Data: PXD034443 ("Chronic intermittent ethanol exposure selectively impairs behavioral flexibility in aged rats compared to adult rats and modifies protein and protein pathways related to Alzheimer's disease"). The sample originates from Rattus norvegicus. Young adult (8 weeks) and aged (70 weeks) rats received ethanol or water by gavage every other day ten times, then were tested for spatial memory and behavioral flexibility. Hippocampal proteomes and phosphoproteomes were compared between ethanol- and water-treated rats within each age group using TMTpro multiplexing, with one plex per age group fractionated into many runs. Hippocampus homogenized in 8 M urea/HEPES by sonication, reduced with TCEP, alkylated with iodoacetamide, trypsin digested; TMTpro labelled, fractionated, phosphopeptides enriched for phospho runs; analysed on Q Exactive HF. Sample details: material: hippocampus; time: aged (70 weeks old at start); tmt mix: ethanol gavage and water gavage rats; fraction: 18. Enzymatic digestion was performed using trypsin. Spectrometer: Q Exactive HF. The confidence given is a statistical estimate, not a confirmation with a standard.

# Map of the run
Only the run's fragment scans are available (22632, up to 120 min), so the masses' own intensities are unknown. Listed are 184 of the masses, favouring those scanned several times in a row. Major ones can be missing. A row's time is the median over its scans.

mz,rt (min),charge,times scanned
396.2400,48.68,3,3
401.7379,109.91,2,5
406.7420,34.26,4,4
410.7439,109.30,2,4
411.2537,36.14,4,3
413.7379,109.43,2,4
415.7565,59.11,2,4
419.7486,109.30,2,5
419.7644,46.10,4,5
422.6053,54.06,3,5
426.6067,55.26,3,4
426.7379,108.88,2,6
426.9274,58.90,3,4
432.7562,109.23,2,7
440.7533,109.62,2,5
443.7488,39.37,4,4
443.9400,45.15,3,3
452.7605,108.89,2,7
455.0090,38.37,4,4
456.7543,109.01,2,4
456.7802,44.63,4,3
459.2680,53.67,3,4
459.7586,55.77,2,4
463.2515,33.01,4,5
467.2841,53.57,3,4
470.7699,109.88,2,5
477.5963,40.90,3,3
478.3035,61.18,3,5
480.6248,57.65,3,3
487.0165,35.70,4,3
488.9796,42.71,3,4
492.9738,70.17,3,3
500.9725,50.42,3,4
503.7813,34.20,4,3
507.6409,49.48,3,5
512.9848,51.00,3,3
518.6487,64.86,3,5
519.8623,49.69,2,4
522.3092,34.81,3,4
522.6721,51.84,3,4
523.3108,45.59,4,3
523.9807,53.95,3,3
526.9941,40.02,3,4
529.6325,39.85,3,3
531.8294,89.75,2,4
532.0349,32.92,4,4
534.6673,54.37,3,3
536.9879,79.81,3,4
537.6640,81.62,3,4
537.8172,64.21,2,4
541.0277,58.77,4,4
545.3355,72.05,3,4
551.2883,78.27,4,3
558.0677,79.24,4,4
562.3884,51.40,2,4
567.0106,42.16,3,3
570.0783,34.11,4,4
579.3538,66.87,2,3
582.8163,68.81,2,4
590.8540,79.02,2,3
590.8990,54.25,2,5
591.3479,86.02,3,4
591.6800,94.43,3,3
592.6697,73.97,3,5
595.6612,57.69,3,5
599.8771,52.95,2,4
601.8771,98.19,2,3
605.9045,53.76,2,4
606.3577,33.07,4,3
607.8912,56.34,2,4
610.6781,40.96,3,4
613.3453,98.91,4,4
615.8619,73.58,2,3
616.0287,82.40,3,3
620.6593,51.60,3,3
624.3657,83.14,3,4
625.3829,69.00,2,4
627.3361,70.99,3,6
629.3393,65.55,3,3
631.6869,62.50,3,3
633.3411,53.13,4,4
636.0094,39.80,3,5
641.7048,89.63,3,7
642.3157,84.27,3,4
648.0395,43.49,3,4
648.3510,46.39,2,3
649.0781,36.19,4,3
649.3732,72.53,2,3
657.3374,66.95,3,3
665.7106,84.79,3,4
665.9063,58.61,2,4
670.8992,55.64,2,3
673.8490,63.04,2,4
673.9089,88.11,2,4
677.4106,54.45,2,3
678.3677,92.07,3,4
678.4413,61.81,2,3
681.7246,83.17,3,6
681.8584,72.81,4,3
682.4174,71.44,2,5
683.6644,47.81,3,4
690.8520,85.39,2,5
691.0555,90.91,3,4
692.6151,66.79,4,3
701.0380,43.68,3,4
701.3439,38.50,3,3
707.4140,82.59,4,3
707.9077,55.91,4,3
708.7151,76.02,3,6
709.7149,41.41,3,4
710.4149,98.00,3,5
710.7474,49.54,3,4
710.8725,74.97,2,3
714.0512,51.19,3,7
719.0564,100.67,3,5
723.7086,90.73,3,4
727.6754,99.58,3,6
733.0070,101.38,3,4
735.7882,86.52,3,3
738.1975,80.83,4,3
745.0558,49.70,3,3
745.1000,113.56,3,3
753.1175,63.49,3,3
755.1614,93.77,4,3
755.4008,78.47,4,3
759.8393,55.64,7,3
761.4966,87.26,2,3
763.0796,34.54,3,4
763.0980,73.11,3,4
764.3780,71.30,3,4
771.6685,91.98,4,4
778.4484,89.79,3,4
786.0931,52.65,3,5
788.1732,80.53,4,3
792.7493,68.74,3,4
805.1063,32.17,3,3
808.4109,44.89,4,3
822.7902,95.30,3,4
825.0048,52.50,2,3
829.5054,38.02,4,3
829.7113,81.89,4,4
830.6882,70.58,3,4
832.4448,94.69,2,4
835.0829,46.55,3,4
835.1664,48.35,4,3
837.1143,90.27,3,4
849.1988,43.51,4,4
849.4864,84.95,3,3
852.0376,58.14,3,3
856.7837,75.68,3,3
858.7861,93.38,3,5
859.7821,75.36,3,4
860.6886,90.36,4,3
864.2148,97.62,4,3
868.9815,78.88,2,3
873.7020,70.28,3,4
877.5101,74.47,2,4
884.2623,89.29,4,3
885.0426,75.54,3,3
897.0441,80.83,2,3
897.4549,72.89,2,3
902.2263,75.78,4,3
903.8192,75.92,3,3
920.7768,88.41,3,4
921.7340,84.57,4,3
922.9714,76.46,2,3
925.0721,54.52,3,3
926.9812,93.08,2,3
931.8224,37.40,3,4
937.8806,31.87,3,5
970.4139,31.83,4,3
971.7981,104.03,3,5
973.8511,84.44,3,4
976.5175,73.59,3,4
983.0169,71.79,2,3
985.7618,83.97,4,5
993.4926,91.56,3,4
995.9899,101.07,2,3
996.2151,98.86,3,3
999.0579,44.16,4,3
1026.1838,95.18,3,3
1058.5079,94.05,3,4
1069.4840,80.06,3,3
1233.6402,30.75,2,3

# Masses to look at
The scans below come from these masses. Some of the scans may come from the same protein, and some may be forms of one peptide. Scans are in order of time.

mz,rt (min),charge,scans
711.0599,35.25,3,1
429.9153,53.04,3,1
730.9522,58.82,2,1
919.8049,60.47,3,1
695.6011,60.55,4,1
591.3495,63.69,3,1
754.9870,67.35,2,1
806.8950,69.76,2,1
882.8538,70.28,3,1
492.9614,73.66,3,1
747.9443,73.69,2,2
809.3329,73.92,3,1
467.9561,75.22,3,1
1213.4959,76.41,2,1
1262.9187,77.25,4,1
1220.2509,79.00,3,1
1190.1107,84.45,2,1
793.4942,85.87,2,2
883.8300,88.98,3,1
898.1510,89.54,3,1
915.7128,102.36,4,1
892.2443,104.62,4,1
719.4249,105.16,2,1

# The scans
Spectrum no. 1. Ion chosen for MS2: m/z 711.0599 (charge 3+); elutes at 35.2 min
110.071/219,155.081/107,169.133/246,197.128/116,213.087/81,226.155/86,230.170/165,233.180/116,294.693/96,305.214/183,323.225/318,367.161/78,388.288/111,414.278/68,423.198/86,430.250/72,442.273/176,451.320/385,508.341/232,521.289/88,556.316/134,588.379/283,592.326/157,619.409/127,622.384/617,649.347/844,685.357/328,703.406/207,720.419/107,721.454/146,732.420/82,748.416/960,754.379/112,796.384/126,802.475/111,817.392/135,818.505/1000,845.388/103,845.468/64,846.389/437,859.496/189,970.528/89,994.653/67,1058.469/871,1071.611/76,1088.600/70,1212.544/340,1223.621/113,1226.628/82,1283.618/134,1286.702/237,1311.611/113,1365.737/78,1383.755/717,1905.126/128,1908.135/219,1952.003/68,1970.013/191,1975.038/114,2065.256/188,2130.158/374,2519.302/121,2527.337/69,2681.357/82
Assignment: [+304.2071]-TQDVPPTTQGVDHK[+304.2071] [firm]
Source protein: Roundabout homolog 1 (Robo1, O55005)
Ions assigned: imm. H (110.071); y2^2 (294.693); cleaved tag (305.214); y5^2 (430.250); y1 (451.320); y2 (588.379); b3 (649.347); y3 (703.406); a4 (720.419); b4 (748.416); y4 (802.475); b5 (845.468); y5 (859.496); y6-NH3 (970.528); y7 (1088.600); y9 (1286.702); y10-H2O (1365.737); y10 (1383.755)
Probable co-eluting peptide: [+304.2071]-HNEC[+57.0215]PDPGVPVNGK[+304.2071] [z=3] - y2 (508.341); b2 (556.316); y3 (622.384); b3 (685.357); y4 (721.454); y5 (818.505); b4 (845.388)

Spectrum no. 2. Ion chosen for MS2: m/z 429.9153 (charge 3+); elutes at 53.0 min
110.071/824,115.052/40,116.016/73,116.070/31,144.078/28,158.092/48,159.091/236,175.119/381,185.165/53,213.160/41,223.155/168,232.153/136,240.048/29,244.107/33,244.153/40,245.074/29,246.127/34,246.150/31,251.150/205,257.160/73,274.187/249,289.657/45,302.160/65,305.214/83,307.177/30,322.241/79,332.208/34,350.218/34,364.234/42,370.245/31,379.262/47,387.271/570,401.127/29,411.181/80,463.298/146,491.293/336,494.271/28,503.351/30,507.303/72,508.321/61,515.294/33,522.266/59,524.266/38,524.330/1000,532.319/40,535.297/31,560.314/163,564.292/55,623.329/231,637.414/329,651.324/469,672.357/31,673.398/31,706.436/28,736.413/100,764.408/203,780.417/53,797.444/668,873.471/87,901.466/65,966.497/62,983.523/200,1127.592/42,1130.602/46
Assignment: [+304.2071]-WC[+57.0215]LHIVR [firm]
Source protein: SET binding factor 1 (Sbf1, M0RAP5)
Ions assigned: imm. H (110.071); y1-NH3 (158.092); imm. W (159.091); y1 (175.119); int. IV-CO (185.165); int. IV (213.160); int. LH-CO (223.155); int. LH (251.150); y2-NH3 (257.160); y2 (274.187); cleaved tag (305.214); int. HIV (350.218); int. LHI (364.234); y3-NH3 (370.245); y3 (387.271); int. C[+57.0215]LH (411.181); a1 (463.298); b1 (491.293); y4-NH3 (507.303); int. C[+57.0215]LHI (524.266); y4 (524.330); a2 (623.329); y5 (637.414); b2 (651.324); a3 (736.413); b3 (764.408); y6-NH3 (780.417); y6 (797.444); a4 (873.471); b4 (901.466)

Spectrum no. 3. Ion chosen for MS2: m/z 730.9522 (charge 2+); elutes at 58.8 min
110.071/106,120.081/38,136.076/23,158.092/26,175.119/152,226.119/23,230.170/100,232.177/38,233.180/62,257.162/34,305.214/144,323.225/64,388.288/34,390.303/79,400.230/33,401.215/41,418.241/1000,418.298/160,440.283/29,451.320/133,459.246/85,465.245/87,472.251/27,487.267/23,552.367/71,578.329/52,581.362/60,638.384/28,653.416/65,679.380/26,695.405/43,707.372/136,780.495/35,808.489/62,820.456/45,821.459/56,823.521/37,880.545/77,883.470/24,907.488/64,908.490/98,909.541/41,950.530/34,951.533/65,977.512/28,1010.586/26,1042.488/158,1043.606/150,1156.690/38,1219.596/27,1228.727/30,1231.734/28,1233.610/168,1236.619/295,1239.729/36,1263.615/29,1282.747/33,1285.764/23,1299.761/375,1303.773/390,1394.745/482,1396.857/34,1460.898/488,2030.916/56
Assignment: [+304.2071]-IYGGLTTK[+304.2071] [firm]
Source protein: Programmed cell death 6-interacting protein (Pdcd6ip, Q9QZA2)
Ions assigned: imm. Y (136.076); cleaved tag (305.214); a1 (390.303); b1 (418.298); y1 (451.320); y2 (552.367); b2 (581.362); b3 (638.384); y3 (653.416); b4 (695.405); a5 (780.495); b5 (808.489); y5 (823.521); y6 (880.545); b6 (909.541); b7 (1010.586); y7 (1043.606); p (1460.898)

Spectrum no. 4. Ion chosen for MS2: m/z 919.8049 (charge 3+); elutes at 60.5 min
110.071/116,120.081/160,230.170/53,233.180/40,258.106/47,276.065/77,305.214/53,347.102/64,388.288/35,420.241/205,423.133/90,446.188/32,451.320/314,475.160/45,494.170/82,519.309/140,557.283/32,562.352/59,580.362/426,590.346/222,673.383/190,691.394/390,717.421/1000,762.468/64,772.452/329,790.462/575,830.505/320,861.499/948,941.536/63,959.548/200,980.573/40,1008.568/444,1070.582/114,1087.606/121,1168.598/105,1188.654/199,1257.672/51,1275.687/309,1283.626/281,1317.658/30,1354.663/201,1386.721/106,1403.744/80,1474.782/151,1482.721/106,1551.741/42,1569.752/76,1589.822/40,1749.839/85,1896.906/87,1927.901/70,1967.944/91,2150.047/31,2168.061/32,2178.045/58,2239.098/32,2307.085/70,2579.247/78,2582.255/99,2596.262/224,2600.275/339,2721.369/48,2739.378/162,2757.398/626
Assignment: [+304.2071]-DVATVAFC[+57.0215]DAQSTQEIHEK[+304.2071] [firm]
Source protein: C-terminal-binding protein 1 (Ctbp1, Q9Z2F5)
Ions assigned: imm. H (110.071); imm. F (120.081); int. QE (258.106); int. C[+57.0215]D (276.065); cleaved tag (305.214); int. C[+57.0215]DA (347.102); b1 (420.241); int. FC[+57.0215]D (423.133); int. STQE (446.188); y1 (451.320); int. C[+57.0215]DAQ (475.160); int. AFC[+57.0215]D (494.170); b2 (519.309); a3 (562.352); y2 (580.362); b3 (590.346); b4-H2O (673.383); b4 (691.394); y3 (717.421); a5 (762.468); b5-H2O (772.452); b5 (790.462); y4 (830.505); b6 (861.499); y5-H2O (941.536); y5 (959.548); a7 (980.573); b7 (1008.568); y6-NH3 (1070.582); y6 (1087.606); b8 (1168.598); y7 (1188.654); y8-H2O (1257.672); y8 (1275.687); b9 (1283.626); b10 (1354.663); y9-NH3 (1386.721); y9 (1403.744); y10 (1474.782); b11 (1482.721); b12-H2O (1551.741); b12 (1569.752); y11 (1589.822); y12 (1749.839); y13 (1896.906); b15 (1927.901); y14 (1967.944); y16-H2O (2150.047); y16 (2168.061); b17 (2178.045); y17 (2239.098); b18 (2307.085); p (2757.398)

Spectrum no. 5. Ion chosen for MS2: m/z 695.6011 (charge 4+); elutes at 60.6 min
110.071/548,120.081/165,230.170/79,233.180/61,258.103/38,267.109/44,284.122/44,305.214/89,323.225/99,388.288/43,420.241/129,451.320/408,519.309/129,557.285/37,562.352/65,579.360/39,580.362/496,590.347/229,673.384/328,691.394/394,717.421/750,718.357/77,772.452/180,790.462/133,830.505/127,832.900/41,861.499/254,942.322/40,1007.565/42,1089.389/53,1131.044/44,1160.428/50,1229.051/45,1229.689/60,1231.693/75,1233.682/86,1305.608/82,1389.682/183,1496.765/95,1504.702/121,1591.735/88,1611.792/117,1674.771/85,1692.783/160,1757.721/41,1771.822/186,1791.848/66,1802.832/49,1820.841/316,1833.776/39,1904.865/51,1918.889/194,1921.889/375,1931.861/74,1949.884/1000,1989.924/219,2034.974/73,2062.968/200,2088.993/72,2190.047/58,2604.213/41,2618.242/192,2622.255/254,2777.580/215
Relative to scan 4, this peptide measures about 21.98 Da heavier. Shared peaks include scan 4's b3, b4, b5, b6, y1, y2, y3 and y4. Moved by the same mass: that scan's b9 to 1305.608, b11 to 1504.702, b12 to 1591.735, b15 to 1949.884, y11 to 1611.792.
Assignment: [+304.2071]-DVATVAFC[+57.0215]DAQSTQEIHEK[+304.2071] + a sodium ion in place of a proton (+21.982 Da) (site open) [good]
Source protein: C-terminal-binding protein 1 (Ctbp1, Q9Z2F5)
Ions assigned: imm. H (110.071); imm. F (120.081); int. HE (267.109); cleaved tag (305.214); b1 (420.241); y1 (451.320); b2 (519.309); a3 (562.352); y2 (580.362); b3 (590.347); b4-H2O (673.384); b4 (691.394); y3 (717.421); b5-H2O (772.452); b5 (790.462); y4 (830.505); b6 (861.499); y17^2 (1131.044); b9 (1305.608); b11 (1504.702); b12 (1591.735); y11 (1611.792); b13-H2O (1674.771); b13 (1692.783); y12 (1771.822); b14-H2O (1802.832); b14 (1820.841); y13 (1918.889); a15 (1921.889); b15-H2O (1931.861); b15 (1949.884); y14 (1989.924); a16 (2034.974); b16 (2062.968); y15 (2088.993); y16 (2190.047)

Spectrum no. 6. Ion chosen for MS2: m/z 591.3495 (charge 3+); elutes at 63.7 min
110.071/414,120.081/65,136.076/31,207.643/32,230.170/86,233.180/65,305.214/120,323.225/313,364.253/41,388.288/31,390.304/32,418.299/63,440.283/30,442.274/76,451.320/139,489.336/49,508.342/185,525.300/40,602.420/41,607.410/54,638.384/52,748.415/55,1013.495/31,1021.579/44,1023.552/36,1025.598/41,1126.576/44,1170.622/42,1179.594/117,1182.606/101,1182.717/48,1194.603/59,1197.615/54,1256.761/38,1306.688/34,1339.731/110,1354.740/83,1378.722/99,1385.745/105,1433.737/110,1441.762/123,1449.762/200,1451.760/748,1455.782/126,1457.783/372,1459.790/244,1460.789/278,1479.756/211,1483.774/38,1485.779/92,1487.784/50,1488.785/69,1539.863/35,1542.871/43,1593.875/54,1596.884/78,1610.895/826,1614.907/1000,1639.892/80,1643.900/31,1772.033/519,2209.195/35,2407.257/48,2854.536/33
Assignment: [+304.2071]-LALFHVEQGK[+304.2071] + a sodium ion in place of a proton (+21.982 Da) (site open) [tentative]
Source protein: Isoaspartyl peptidase/L-asparaginase (Asrgl1, Q8VI04), if the peptide is right
Ions assigned: imm. H (110.071); imm. F (120.081); cleaved tag (305.214); a1 (390.304); b1 (418.299); y1 (451.320); b2 (489.336); y2 (508.342); b3 (602.420); y6 (1023.552); y7 (1170.622); y9 (1354.740); p (1772.033)

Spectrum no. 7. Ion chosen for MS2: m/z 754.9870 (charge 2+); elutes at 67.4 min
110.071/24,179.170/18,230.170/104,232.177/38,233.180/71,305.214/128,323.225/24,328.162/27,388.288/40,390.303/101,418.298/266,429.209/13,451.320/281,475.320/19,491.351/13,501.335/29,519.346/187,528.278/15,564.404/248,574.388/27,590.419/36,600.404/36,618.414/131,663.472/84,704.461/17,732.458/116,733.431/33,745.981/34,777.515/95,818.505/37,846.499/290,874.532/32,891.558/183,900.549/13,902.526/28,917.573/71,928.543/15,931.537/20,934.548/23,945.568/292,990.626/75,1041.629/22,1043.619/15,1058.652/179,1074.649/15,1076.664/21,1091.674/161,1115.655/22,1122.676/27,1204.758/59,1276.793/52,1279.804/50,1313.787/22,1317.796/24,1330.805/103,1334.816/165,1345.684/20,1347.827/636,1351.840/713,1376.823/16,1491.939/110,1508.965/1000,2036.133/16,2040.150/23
Assignment: [+304.2071]-LTVNNVLK[+304.2071] [firm]
Source protein: Transferrin receptor protein 1 (Tfrc, Q99376)
Ions assigned: cleaved tag (305.214); int. VNN (328.162); a1 (390.303); b1 (418.298); int. TVNN (429.209); y1 (451.320); a2 (491.351); b2-H2O (501.335); b2 (519.346); y2 (564.404); a3 (590.419); b3-H2O (600.404); b3 (618.414); y3 (663.472); a4 (704.461); b4 (732.458); p-H2O^2 (745.981); y4 (777.515); a5 (818.505); b5 (846.499); y5-NH3 (874.532); y5 (891.558); a6 (917.573); b6-NH3 (928.543); b6 (945.568); y6 (990.626); b7-NH3 (1041.629); b7 (1058.652); y7-NH3 (1074.649); y7 (1091.674); p (1508.965)

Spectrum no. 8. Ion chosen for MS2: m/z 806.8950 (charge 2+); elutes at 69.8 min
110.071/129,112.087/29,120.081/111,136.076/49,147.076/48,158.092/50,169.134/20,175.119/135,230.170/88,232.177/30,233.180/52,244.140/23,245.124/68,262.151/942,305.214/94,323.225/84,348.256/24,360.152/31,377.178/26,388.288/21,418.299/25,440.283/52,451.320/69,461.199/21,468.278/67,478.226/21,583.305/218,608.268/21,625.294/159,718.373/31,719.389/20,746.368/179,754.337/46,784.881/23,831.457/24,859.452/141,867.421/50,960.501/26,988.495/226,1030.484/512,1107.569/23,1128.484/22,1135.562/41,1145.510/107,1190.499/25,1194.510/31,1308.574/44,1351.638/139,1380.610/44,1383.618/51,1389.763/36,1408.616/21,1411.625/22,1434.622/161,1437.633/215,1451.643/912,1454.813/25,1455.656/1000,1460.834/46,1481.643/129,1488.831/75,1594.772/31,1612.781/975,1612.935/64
Assignment: [+304.2071]-YDYLEFTDSR [firm]
Source protein: Zinc finger ZZ-type and EF-hand domain containing 1 (Zzef1, D3ZG78)
Ions assigned: imm. R-NH3 (112.087); imm. F (120.081); imm. Y (136.076); y1-NH3 (158.092); y1 (175.119); y2-H2O (244.140); y2-NH3 (245.124); y2 (262.151); cleaved tag (305.214); y3-NH3 (360.152); y3 (377.178); a1 (440.283); y4-NH3 (461.199); b1 (468.278); y4 (478.226); b2 (583.305); y5-NH3 (608.268); y5 (625.294); a3 (718.373); b3 (746.368); y6 (754.337); a4 (831.457); b4 (859.452); y7 (867.421); a5 (960.501); b5 (988.495); y8 (1030.484); a6 (1107.569); y9-NH3 (1128.484); b6 (1135.562); y9 (1145.510); b8 (1351.638); p (1612.781)

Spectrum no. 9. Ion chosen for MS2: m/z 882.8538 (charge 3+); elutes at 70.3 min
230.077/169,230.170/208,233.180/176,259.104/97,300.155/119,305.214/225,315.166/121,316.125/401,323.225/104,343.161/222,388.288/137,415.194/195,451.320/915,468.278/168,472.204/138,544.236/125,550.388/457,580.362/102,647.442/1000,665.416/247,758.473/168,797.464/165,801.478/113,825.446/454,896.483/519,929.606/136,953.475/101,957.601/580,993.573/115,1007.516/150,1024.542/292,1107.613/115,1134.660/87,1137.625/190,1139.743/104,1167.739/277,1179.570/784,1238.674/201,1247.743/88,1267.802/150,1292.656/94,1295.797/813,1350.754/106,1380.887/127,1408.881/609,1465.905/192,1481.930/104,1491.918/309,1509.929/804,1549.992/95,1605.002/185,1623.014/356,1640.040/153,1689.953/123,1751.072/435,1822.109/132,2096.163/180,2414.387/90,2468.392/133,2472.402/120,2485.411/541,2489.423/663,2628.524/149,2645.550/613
Assignment: [+304.2071]-YGK[+304.2071]PLQLTLQAC[+57.0215]DVK[+304.2071] [firm]
Source protein: Zinc finger ZZ-type and EF-hand domain containing 1 (Zzef1, D3ZG78)
Ions assigned: cleaved tag (305.214); y1 (451.320); b1 (468.278); y2 (550.388); y3 (665.416); y4 (825.446); y5 (896.483); a3 (929.606); b3 (957.601); y6-NH3 (1007.516); y6 (1024.542); y7 (1137.625); a5 (1139.743); b5 (1167.739); y8 (1238.674); a6 (1267.802); b6 (1295.797); a7 (1380.887); b7 (1408.881); a8 (1481.930); b8-H2O (1491.918); b8 (1509.929); b9-H2O (1605.002); b9 (1623.014); y12 (1689.953); b10 (1751.072); b11 (1822.109)

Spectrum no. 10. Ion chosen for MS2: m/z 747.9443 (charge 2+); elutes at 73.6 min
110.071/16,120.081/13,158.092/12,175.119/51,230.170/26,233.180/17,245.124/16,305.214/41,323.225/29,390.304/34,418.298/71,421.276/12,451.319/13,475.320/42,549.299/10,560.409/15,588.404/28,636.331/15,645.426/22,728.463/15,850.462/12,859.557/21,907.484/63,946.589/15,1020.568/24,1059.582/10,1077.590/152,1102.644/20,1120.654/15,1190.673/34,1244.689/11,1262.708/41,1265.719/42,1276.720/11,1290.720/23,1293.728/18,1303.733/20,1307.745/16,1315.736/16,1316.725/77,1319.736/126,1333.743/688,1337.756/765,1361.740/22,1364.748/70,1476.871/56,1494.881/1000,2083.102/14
Assignment: [+304.2071]-LGLGTLSSSLSR [firm]
Source protein: SET binding factor 1 (Sbf1, M0RAP5)
Ions assigned: y1-NH3 (158.092); y1 (175.119); y2-NH3 (245.124); cleaved tag (305.214); a1 (390.304); b1 (418.298); b2 (475.320); y5 (549.299); a3 (560.409); b3 (588.404); y6 (636.331); b4 (645.426); b5-H2O (728.463); y8 (850.462); b6 (859.557); y9 (907.484); b7 (946.589); y10 (1020.568); y11-H2O (1059.582); y11 (1077.590); b9-H2O (1102.644); b9 (1120.654); p (1494.881)

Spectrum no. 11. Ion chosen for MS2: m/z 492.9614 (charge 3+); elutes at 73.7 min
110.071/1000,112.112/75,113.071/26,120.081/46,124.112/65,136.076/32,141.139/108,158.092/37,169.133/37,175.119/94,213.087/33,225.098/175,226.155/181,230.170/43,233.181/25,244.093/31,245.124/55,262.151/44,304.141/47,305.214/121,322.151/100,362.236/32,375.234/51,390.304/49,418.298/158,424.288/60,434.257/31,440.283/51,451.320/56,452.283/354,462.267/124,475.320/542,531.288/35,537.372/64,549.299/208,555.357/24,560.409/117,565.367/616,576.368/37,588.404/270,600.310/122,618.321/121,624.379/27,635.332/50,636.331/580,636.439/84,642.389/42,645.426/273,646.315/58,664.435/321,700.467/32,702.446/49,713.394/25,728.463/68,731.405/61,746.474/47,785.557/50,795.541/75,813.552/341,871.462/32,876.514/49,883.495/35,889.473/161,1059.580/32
Relative to scan 10, the neutral mass is about 18.01 Da lighter. Shared peaks include scan 10's b1, b2, b3, b4, y1 and y5. Moved by the same mass: that scan's y6 to 618.321, y9 to 889.473, y11 to 1059.580.
Assignment: [+304.2071]-LGLGTLS[-18.0106]SSLSR [fair]
Source protein: SET binding factor 1 (Sbf1, M0RAP5), if the peptide is right
Ions assigned: y1-NH3 (158.092); y1 (175.119); int. S[-18.0106]SS (244.093); y2-NH3 (245.124); y2 (262.151); cleaved tag (305.214); y3 (375.234); a1 (390.304); b1 (418.298); y4 (462.267); b2 (475.320); y5-H2O (531.288); y5 (549.299); a3 (560.409); b3 (588.404); y6-H2O (600.310); y6 (618.321); b4 (645.426); y7-H2O (713.394); b5-H2O (728.463); y7 (731.405); b5 (746.474); y9-H2O (871.462); y9 (889.473); y11 (1059.580)

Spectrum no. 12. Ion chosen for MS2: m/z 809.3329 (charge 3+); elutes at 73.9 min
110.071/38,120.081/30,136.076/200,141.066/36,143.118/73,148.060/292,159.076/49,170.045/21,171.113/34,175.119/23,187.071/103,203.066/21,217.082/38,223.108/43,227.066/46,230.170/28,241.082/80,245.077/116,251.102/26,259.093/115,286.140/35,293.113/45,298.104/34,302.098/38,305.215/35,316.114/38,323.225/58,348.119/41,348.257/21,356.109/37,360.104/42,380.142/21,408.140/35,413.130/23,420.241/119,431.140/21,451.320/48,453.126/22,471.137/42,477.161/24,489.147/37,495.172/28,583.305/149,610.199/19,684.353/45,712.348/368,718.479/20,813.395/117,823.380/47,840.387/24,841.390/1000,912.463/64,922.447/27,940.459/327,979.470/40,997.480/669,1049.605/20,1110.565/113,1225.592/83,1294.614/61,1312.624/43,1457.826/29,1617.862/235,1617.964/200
Assignment: [+304.2071]-DYEEVGIDSYEDEDEGEE [firm]
Source protein: Tubulin alpha-4A chain (Tuba4a, Q5XIF6)
Ions assigned: imm. Y (136.076); int. GI-CO (143.118); y1 (148.060); int. EG-CO (159.076); int. GI (171.113); int. EG (187.071); int. DS (203.066); int. ED-CO (217.082); int. SY-CO (223.108); int. ED-H2O (227.066); int. ED (245.077); int. SY (251.102); y2-H2O (259.093); int. EVG (286.140); int. YE (293.113); int. DEG (302.098); cleaved tag (305.215); y3-H2O (316.114); int. DED (360.104); int. YED (408.140); b1 (420.241); int. EDEG (431.140); int. EDED (489.147); int. DSYE (495.172); b2 (583.305); a3 (684.353); b3 (712.348); a4 (813.395); b4-H2O (823.380); b4 (841.390); a5 (912.463); b5-H2O (922.447); b5 (940.459); b6-H2O (979.470); b6 (997.480); b7 (1110.565); b8 (1225.592); b9-H2O (1294.614); b9 (1312.624)

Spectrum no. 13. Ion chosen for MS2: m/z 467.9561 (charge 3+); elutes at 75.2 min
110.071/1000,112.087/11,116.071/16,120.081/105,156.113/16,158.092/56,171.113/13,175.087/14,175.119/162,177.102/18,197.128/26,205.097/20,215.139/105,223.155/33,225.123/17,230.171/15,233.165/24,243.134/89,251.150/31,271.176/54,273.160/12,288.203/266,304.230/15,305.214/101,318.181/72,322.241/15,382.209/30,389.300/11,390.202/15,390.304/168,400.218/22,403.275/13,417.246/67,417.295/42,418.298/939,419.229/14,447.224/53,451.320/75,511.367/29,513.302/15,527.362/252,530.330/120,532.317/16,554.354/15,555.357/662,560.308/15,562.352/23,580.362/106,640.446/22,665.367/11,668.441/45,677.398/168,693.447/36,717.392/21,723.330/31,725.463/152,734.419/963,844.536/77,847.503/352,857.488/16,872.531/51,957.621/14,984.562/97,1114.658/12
Assignment: [+304.2071]-LHLGFIEIR [firm]
Source protein: RNA-binding protein Luc7-like (Luc7l2, B2RYP6)
Ions assigned: imm. H (110.071); imm. R-NH3 (112.087); imm. F (120.081); y1-NH3 (158.092); int. LG (171.113); y1 (175.119); int. GF-CO (177.102); int. GF (205.097); int. IE-CO (215.139); int. HL-CO (223.155); int. IE-H2O (225.123); int. IE (243.134); int. HL (251.150); y2-NH3 (271.176); y2 (288.203); cleaved tag (305.214); int. LGF (318.181); int. FIE (390.202); a1 (390.304); y3-NH3 (400.218); y3 (417.246); b1 (418.298); int. GFIE (447.224); y4-NH3 (513.302); a2 (527.362); y4 (530.330); b2 (555.357); a3 (640.446); b3 (668.441); y5 (677.398); y6-NH3 (717.392); b4 (725.463); y6 (734.419); a5 (844.536); y7 (847.503); b5 (872.531); y8 (984.562); b7 (1114.658)

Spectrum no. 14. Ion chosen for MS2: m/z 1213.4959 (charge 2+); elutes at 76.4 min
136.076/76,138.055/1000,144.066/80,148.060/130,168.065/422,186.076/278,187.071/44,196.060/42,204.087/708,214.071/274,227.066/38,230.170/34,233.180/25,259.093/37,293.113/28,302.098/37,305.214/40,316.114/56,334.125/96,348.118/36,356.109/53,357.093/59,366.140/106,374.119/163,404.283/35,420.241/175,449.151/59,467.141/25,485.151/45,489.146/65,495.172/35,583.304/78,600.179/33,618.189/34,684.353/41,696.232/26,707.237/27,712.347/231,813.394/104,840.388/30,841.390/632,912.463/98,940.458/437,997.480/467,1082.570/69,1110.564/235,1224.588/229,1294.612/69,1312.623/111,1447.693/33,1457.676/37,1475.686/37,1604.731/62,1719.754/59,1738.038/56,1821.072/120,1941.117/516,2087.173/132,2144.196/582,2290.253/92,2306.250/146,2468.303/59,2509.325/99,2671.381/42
Same neutral mass as scan 12, in a different charge state, but 2 min later. Recurring here: scan 12's b2, b3, b4, b5, b6, b7, b9 and y1.
Assignment: [+304.2071]-DYEEVGIDSYEDEDEGEE [firm]
Source protein: Tubulin alpha-4A chain (Tuba4a, Q5XIF6)
Ions assigned: imm. Y (136.076); y1 (148.060); y2-H2O (259.093); int. DEG (302.098); cleaved tag (305.214); y3-H2O (316.114); y3 (334.125); int. EDE-H2O (356.109); int. EDE (374.119); b1 (420.241); int. EDED (489.146); int. DSYE (495.172); b2 (583.304); a3 (684.353); y6 (707.237); b3 (712.347); a4 (813.394); b4 (841.390); a5 (912.463); b5 (940.458); b6 (997.480); a7 (1082.570); b7 (1110.564); b9-H2O (1294.612); b9 (1312.623); a10 (1447.693); b10-H2O (1457.676); b10 (1475.686); b11 (1604.731); b12 (1719.754)

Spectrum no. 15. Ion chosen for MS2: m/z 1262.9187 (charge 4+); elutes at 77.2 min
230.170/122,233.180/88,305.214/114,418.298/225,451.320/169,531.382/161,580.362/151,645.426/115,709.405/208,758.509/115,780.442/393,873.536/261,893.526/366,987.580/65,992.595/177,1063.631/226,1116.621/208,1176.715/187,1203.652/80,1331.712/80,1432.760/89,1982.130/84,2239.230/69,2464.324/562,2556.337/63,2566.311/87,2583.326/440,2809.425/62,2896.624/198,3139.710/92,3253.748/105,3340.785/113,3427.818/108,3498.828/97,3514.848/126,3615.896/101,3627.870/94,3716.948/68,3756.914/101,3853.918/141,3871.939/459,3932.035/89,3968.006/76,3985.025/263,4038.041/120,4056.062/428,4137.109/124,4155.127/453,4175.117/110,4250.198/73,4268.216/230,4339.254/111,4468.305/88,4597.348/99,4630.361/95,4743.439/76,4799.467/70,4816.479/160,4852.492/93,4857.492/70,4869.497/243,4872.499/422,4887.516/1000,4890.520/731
Assignment: [+304.2071]-IINLDNESQTTSSSNNEK[+304.2071]PEQEK[+304.2071]EEDIAVLAEEK[+304.2071] [firm]
Source protein: WD repeat-containing protein 48 (Wdr48, A6I3Y0)
Ions assigned: cleaved tag (305.214); b1 (418.298); y1 (451.320); b2 (531.382); y2 (580.362); b3 (645.426); y3 (709.405); b4 (758.509); y4 (780.442); b5 (873.536); y5 (893.526); b6 (987.580); y6 (992.595); y7 (1063.631); b7 (1116.621); y8 (1176.715); b8 (1203.652); b9 (1331.712); b10 (1432.760); y12 (1982.130); y14 (2239.230); b18-H2O (2566.311); y23-NH3 (3498.828); b27-H2O (3968.006)

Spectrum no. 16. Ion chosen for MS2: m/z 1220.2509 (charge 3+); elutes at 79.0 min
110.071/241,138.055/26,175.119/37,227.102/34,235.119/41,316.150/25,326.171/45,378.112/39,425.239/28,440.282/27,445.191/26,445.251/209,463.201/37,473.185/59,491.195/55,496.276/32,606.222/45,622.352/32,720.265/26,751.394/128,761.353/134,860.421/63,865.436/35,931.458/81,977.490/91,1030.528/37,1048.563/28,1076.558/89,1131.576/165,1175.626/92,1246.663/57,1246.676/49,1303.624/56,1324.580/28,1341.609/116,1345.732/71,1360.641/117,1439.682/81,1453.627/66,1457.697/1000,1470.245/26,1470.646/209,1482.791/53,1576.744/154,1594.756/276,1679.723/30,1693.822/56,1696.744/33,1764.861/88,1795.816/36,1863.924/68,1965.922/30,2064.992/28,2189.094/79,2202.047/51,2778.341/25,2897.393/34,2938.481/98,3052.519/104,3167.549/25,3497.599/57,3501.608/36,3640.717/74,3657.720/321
Assignment: [+304.2071]-C[+57.0215]FSIDN[-17.0265]PGYEPEVVAVHPGGDTVAVGGSDGNVR [fair]
Source protein: WD repeat-containing protein 1 (Wdr1, Q5RKI0), if the peptide is right
Ions assigned: imm. H (110.071); y1 (175.119); int. EP (227.102); int. HP (235.119); int. SID (316.150); int. PEV (326.171); int. PEVV (425.239); y4 (445.251); int. PEVVA (496.276); y8 (761.353); y9 (860.421); y10 (931.458); y11 (1030.528); y12 (1131.576); y14 (1303.624); b9-NH3 (1324.580); b9 (1341.609); y15 (1360.641); y16-H2O (1439.682); b10-NH3 (1453.627); y16 (1457.697); b10 (1470.646); y17-H2O (1576.744); y17 (1594.756); b12-NH3 (1679.723); y18 (1693.822); b12 (1696.744); y19 (1764.861); b13 (1795.816); y20 (1863.924); b15 (1965.922); b16 (2064.992); y23 (2189.094); b17 (2202.047)

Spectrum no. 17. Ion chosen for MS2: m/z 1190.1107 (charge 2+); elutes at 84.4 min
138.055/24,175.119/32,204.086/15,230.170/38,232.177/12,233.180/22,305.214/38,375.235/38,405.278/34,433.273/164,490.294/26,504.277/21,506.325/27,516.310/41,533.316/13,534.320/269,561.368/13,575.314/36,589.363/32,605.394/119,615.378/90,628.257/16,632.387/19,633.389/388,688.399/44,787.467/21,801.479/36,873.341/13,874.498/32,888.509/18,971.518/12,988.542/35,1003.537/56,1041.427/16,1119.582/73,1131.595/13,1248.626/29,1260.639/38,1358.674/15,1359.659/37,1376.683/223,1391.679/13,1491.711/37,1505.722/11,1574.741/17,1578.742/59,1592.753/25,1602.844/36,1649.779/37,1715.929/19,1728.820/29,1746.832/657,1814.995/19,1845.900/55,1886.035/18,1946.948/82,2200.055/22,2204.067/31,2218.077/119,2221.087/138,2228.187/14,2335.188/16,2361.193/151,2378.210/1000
Assignment: [+304.2071]-QTVPASDQEMNSVLAELSR [firm]
Source protein: Plexin-B1 (Plxnb1, D3ZDX5)
Ions assigned: y1 (175.119); cleaved tag (305.214); y3 (375.235); a1 (405.278); b1 (433.273); y4 (504.277); a2 (506.325); b2-H2O (516.310); b2 (534.320); y5 (575.314); a3 (605.394); b3-H2O (615.378); int. PASDQE (628.257); b3 (633.389); y6 (688.399); y7 (787.467); b5 (801.479); y8 (874.498); b6 (888.509); y9-NH3 (971.518); y9 (988.542); b7 (1003.537); y10 (1119.582); b8 (1131.595); y11 (1248.626); b9 (1260.639); y12-H2O (1358.674); y12-NH3 (1359.659); y12 (1376.683); b10 (1391.679); y13 (1491.711); b11 (1505.722); b12-H2O (1574.741); y14 (1578.742); b12 (1592.753); y15 (1649.779); y16-H2O (1728.820); y16 (1746.832); y17 (1845.900); y18 (1946.948)

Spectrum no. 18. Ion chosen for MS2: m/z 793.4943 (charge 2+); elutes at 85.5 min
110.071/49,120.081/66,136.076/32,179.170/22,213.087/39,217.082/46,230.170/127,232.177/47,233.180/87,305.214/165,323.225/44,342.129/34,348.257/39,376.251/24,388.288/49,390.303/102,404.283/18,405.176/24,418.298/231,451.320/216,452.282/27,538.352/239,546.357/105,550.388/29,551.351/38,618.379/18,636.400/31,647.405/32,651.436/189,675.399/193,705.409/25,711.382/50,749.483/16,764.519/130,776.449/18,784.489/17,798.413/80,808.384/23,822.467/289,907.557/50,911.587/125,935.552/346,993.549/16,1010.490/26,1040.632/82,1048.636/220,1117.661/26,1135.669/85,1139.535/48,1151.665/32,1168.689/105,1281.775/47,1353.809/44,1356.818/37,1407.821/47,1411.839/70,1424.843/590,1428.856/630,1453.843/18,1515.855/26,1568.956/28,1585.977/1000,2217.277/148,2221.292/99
Assignment: [+304.2071]-LQEFLLSK[+304.2071] [firm]
Source protein: Histone deacetylase (Hdac5, A0A8I6G4R8)
Ions assigned: imm. F (120.081); cleaved tag (305.214); a1 (390.303); int. QEF (405.176); b1 (418.298); y1 (451.320); y2 (538.352); b2 (546.357); a3 (647.405); y3 (651.436); b3 (675.399); y4 (764.519); p-H2O^2 (784.489); b4 (822.467); a5 (907.557); y5 (911.587); b5 (935.552); y6 (1040.632); b6 (1048.636); b7-H2O (1117.661); b7 (1135.669); y7-NH3 (1151.665); y7 (1168.689); p (1585.977)
Probable co-eluting peptide: [+304.2071]-ALESPERPFLAILGGAK[+304.2071] [z=3] - b3 (618.379); y4 (636.400); b4 (705.409); y5 (749.483); b11 (1515.855)

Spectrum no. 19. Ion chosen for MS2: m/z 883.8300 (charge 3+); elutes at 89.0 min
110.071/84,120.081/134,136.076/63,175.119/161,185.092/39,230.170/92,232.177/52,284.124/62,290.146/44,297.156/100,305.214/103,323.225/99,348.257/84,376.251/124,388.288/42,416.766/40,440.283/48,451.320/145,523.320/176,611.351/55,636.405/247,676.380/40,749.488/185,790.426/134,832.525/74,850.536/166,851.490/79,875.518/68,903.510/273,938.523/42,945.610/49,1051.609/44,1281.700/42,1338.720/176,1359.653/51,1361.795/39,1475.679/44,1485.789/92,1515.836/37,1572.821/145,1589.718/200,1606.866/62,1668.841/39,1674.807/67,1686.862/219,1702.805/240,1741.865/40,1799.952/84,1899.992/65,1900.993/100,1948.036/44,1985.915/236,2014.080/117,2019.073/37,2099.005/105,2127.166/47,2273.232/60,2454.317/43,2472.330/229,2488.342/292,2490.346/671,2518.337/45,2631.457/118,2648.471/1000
Assignment: [+304.2071]-AFIITINSFGTELSK[+304.2071]EDR [firm]
Source protein: ATPase H+ transporting V0 subunit D1 (Atp6v0d1, F7FFW7)
Ions assigned: imm. F (120.081); y1 (175.119); y2 (290.146); cleaved tag (305.214); a1 (348.257); b1 (376.251); b2 (523.320); b3 (636.405); b4 (749.488); b5-H2O (832.525); b5 (850.536); y4 (851.490); y5 (938.523); b6-H2O (945.610); y6 (1051.609); y8 (1281.700); y9 (1338.720); y10 (1485.789); y11 (1572.821); y12-H2O (1668.841); y12 (1686.862); y13 (1799.952); y14 (1900.993); y15 (2014.080); y16 (2127.166)

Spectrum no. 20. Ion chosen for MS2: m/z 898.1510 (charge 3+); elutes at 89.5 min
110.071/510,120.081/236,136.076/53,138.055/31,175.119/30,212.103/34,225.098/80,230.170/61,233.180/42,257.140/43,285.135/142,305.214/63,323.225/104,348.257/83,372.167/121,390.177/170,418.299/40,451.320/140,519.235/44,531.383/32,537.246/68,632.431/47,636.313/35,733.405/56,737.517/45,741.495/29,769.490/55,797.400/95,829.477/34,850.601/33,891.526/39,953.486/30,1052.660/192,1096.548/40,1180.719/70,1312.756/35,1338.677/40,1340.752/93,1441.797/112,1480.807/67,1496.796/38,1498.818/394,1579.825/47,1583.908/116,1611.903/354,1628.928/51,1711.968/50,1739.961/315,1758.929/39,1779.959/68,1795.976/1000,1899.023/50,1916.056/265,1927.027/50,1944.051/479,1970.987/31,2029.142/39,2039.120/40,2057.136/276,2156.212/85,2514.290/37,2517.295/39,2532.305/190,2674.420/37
Assignment: [+304.2071]-K[+304.2071]LSDQC[+57.0215]TGLQGFLVFHSF [firm]
Source protein: Tubulin alpha-4A chain (Tuba4a, Q5XIF6)
Ions assigned: imm. H (110.071); imm. F (120.081); int. HS (225.098); int. FH-CO (257.140); int. FH (285.135); cleaved tag (305.214); y3-H2O (372.167); y3 (390.177); y4-H2O (519.235); y4 (537.246); y5 (636.313); b1 (737.517); b2 (850.601); y8 (953.486); b4 (1052.660); b5 (1180.719); a6 (1312.756); b6 (1340.752); b7 (1441.797); b8-H2O (1480.807); b8 (1498.818); a9 (1583.908); b9 (1611.903); a10 (1711.968); b10 (1739.961); b11-NH3 (1779.959); a12 (1916.056); b12-NH3 (1927.027); b12 (1944.051); a13 (2029.142); b13-H2O (2039.120); b13 (2057.136); b14 (2156.212)

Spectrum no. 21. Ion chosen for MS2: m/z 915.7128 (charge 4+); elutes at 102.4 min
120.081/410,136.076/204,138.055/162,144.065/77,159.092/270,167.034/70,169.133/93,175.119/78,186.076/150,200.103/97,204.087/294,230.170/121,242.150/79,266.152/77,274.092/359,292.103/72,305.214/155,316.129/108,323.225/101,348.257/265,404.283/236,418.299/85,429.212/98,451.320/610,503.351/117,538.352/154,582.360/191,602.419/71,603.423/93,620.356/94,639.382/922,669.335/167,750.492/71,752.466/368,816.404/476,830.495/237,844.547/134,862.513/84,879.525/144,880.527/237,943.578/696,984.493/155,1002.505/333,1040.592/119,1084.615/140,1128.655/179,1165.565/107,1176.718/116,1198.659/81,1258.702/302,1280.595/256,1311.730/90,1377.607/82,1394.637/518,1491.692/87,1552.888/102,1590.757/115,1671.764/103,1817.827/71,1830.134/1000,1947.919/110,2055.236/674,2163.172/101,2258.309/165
Assignment: [+304.2071]-C[+57.0215]FGFVSYDNPVSAQAAIQAMNGFQIGMK[+304.2071] [firm]
Source protein: CUGBP Elav-like family member 2 (Celf2, Q792H5)
Ions assigned: imm. F (120.081); imm. Y (136.076); int. AQ (200.103); int. IQ (242.150); cleaved tag (305.214); y1 (451.320); y2 (582.360); y3 (639.382); b3 (669.335); y4 (752.466); b4 (816.404); y5 (880.527); b6-H2O (984.493); b6 (1002.505); y7 (1084.615); b7 (1165.565); y8 (1198.659); b8 (1280.595); b9-NH3 (1377.607); b9 (1394.637); b10 (1491.692); b11 (1590.757); b15 (1947.919)

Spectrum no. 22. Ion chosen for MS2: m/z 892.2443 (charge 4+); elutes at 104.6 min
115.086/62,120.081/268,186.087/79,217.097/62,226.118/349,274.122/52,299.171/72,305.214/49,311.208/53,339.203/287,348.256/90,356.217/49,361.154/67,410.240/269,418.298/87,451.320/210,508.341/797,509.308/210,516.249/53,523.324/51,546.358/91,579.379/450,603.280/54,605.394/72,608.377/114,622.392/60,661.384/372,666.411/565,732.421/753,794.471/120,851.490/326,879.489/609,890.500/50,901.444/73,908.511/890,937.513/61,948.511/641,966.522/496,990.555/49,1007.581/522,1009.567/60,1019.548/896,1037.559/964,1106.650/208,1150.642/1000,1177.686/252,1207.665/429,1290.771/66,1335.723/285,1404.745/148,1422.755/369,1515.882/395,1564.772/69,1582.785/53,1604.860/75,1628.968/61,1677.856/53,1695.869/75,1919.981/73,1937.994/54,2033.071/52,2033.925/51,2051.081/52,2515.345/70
Assignment: [+304.2071]-LQDAFSALGQSC[+57.0215]LLELPQIAVVGGQSAGK[+304.2071] [firm]
Source protein: Dynamin-3 (Dnm3, Q08877)
Ions assigned: imm. F (120.081); int. GQ (186.087); int. PQ (226.118); int. C[+57.0215]L (274.122); int. LGQ (299.171); cleaved tag (305.214); int. LPQ (339.203); int. LLE (356.217); int. SC[+57.0215]L (361.154); int. PQIA (410.240); b1 (418.298); y1 (451.320); y2 (508.341); int. PQIAV (509.308); int. C[+57.0215]LLE (516.249); b2 (546.358); y3 (579.379); int. PQIAVV (608.377); b3 (661.384); y4 (666.411); b4 (732.421); y5 (794.471); y6 (851.490); b5 (879.489); y7-H2O (890.500); y7 (908.511); b6-H2O (948.511); b6 (966.522); y8-NH3 (990.555); y8 (1007.581); a7 (1009.567); b7-H2O (1019.548); b7 (1037.559); y9 (1106.650); b8 (1150.642); y10 (1177.686); b9 (1207.665); y11 (1290.771); b10 (1335.723); b11-H2O (1404.745); b11 (1422.755); y13 (1515.882); b12-H2O (1564.772); b12 (1582.785); y14 (1628.968); b13-H2O (1677.856); b13 (1695.869); b15-H2O (1919.981); b15 (1937.994); b16-H2O (2033.071); b16 (2051.081)

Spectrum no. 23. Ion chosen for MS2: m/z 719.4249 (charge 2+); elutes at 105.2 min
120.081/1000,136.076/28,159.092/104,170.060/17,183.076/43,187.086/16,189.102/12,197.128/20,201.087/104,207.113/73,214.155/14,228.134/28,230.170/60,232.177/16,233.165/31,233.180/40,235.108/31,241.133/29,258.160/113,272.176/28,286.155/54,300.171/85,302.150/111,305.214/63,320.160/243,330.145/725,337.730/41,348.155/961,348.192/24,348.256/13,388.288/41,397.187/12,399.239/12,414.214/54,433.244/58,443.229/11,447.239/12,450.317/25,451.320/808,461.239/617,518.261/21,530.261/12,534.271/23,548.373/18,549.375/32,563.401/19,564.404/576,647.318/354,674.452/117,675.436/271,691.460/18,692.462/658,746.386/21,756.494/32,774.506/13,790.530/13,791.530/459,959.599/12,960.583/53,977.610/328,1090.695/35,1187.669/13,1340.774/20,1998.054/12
Assignment: [+42.0106]-ASFIWVQLK[+304.2071] [firm]
Source protein: Programmed cell death 6-interacting protein (Pdcd6ip, Q9QZA2)
Ions assigned: imm. F (120.081); imm. W (159.092); b2-H2O (183.076); b2 (201.087); int. SF-CO (207.113); int. VQ (228.134); int. SF (235.108); int. WV-CO (258.160); int. IW-CO (272.176); int. WV (286.155); int. IW (300.171); cleaved tag (305.214); a3 (320.160); b3-H2O (330.145); b3 (348.155); int. SFI (348.192); int. IWV (399.239); int. WVQ (414.214); a4 (433.244); b4-H2O (443.229); int. FIW (447.239); y1 (451.320); b4 (461.239); int. SFIW (534.271); y2 (564.404); b5 (647.318); y3-H2O (674.452); y3-NH3 (675.436); y3 (692.462); b6 (746.386); y4-NH3 (774.506); y4 (791.530); y5-NH3 (960.583); y5 (977.610); y6 (1090.695)

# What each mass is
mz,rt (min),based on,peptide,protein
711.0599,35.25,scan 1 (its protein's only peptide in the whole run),[+304.2071]-TQDVPPTTQGVDHK[+304.2071],Robo1 (rests on one peptide)
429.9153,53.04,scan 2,[+304.2071]-WC[+57.0215]LHIVR,Sbf1
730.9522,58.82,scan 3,[+304.2071]-IYGGLTTK[+304.2071],Pdcd6ip
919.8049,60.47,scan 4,[+304.2071]-DVATVAFC[+57.0215]DAQSTQEIHEK[+304.2071],Ctbp1
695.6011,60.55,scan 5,[+304.2071]-DVATVAFC[+57.0215]DAQSTQEIHEK[+304.2071] + a sodium ion in place of a proton (+21.982 Da) (site open),Ctbp1
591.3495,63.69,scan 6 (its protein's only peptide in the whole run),"[+304.2071]-LALFHVEQGK[+304.2071] and a sodium ion in place of a proton (+21.982 Da), position not fixed by the fragments (only a guess)","Asrgl1, if the peptide is right (rests on one peptide)"
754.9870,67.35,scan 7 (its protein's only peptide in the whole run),[+304.2071]-LTVNNVLK[+304.2071],Tfrc (rests on one peptide)
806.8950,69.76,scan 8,[+304.2071]-YDYLEFTDSR,Zzef1
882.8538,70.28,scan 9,[+304.2071]-YGK[+304.2071]PLQLTLQAC[+57.0215]DVK[+304.2071],Zzef1
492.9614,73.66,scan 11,[+304.2071]-LGLGTLS[-18.0106]SSLSR (uncertain),"Sbf1, if the peptide is right"
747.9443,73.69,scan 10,[+304.2071]-LGLGTLSSSLSR,Sbf1
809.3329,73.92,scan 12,[+304.2071]-DYEEVGIDSYEDEDEGEE,Tuba4a
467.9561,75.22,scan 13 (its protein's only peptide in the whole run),[+304.2071]-LHLGFIEIR,Luc7l2 (rests on one peptide)
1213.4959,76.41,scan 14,[+304.2071]-DYEEVGIDSYEDEDEGEE,Tuba4a
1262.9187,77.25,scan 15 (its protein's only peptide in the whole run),[+304.2071]-IINLDNESQTTSSSNNEK[+304.2071]PEQEK[+304.2071]EEDIAVLAEEK[+304.2071],Wdr48 (rests on one peptide)
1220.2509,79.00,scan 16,[+304.2071]-C[+57.0215]FSIDN[-17.0265]PGYEPEVVAVHPGGDTVAVGGSDGNVR (uncertain),"Wdr1, if the peptide is right"
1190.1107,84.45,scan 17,[+304.2071]-QTVPASDQEMNSVLAELSR,Plxnb1
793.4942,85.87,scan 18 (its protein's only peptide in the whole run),[+304.2071]-LQEFLLSK[+304.2071],Hdac5 (rests on one peptide)
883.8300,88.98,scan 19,[+304.2071]-AFIITINSFGTELSK[+304.2071]EDR,Atp6v0d1
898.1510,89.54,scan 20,[+304.2071]-K[+304.2071]LSDQC[+57.0215]TGLQGFLVFHSF,Tuba4a
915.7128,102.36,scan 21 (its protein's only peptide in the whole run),[+304.2071]-C[+57.0215]FGFVSYDNPVSAQAAIQAMNGFQIGMK[+304.2071],Celf2 (rests on one peptide)
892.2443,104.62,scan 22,[+304.2071]-LQDAFSALGQSC[+57.0215]LLELPQIAVVGGQSAGK[+304.2071],Dnm3
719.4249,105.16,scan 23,[+42.0106]-ASFIWVQLK[+304.2071],Pdcd6ip

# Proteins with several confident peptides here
- Scans 2 and 10: 2 peptides of SET binding factor 1 (Sbf1, M0RAP5). These scans cover residues 384-390 and 1133-1144 of its 1893 residues. Scan 11 may belong here too.
- Scans 3 and 23: 2 peptides of Programmed cell death 6-interacting protein (Pdcd6ip, Q9QZA2). These scans cover residues 2-10 and 612-619 of its 873 residues.
- Scans 8 and 9: 2 peptides of Zinc finger ZZ-type and EF-hand domain containing 1 (Zzef1, D3ZG78). These scans cover residues 524-538 and 1135-1144 of its 2965 residues.
- Scans 12, 14 and 20: 2 peptides of Tubulin alpha-4A chain (Tuba4a, Q5XIF6). These scans cover residues 124-141 and 431-448 of its 448 residues.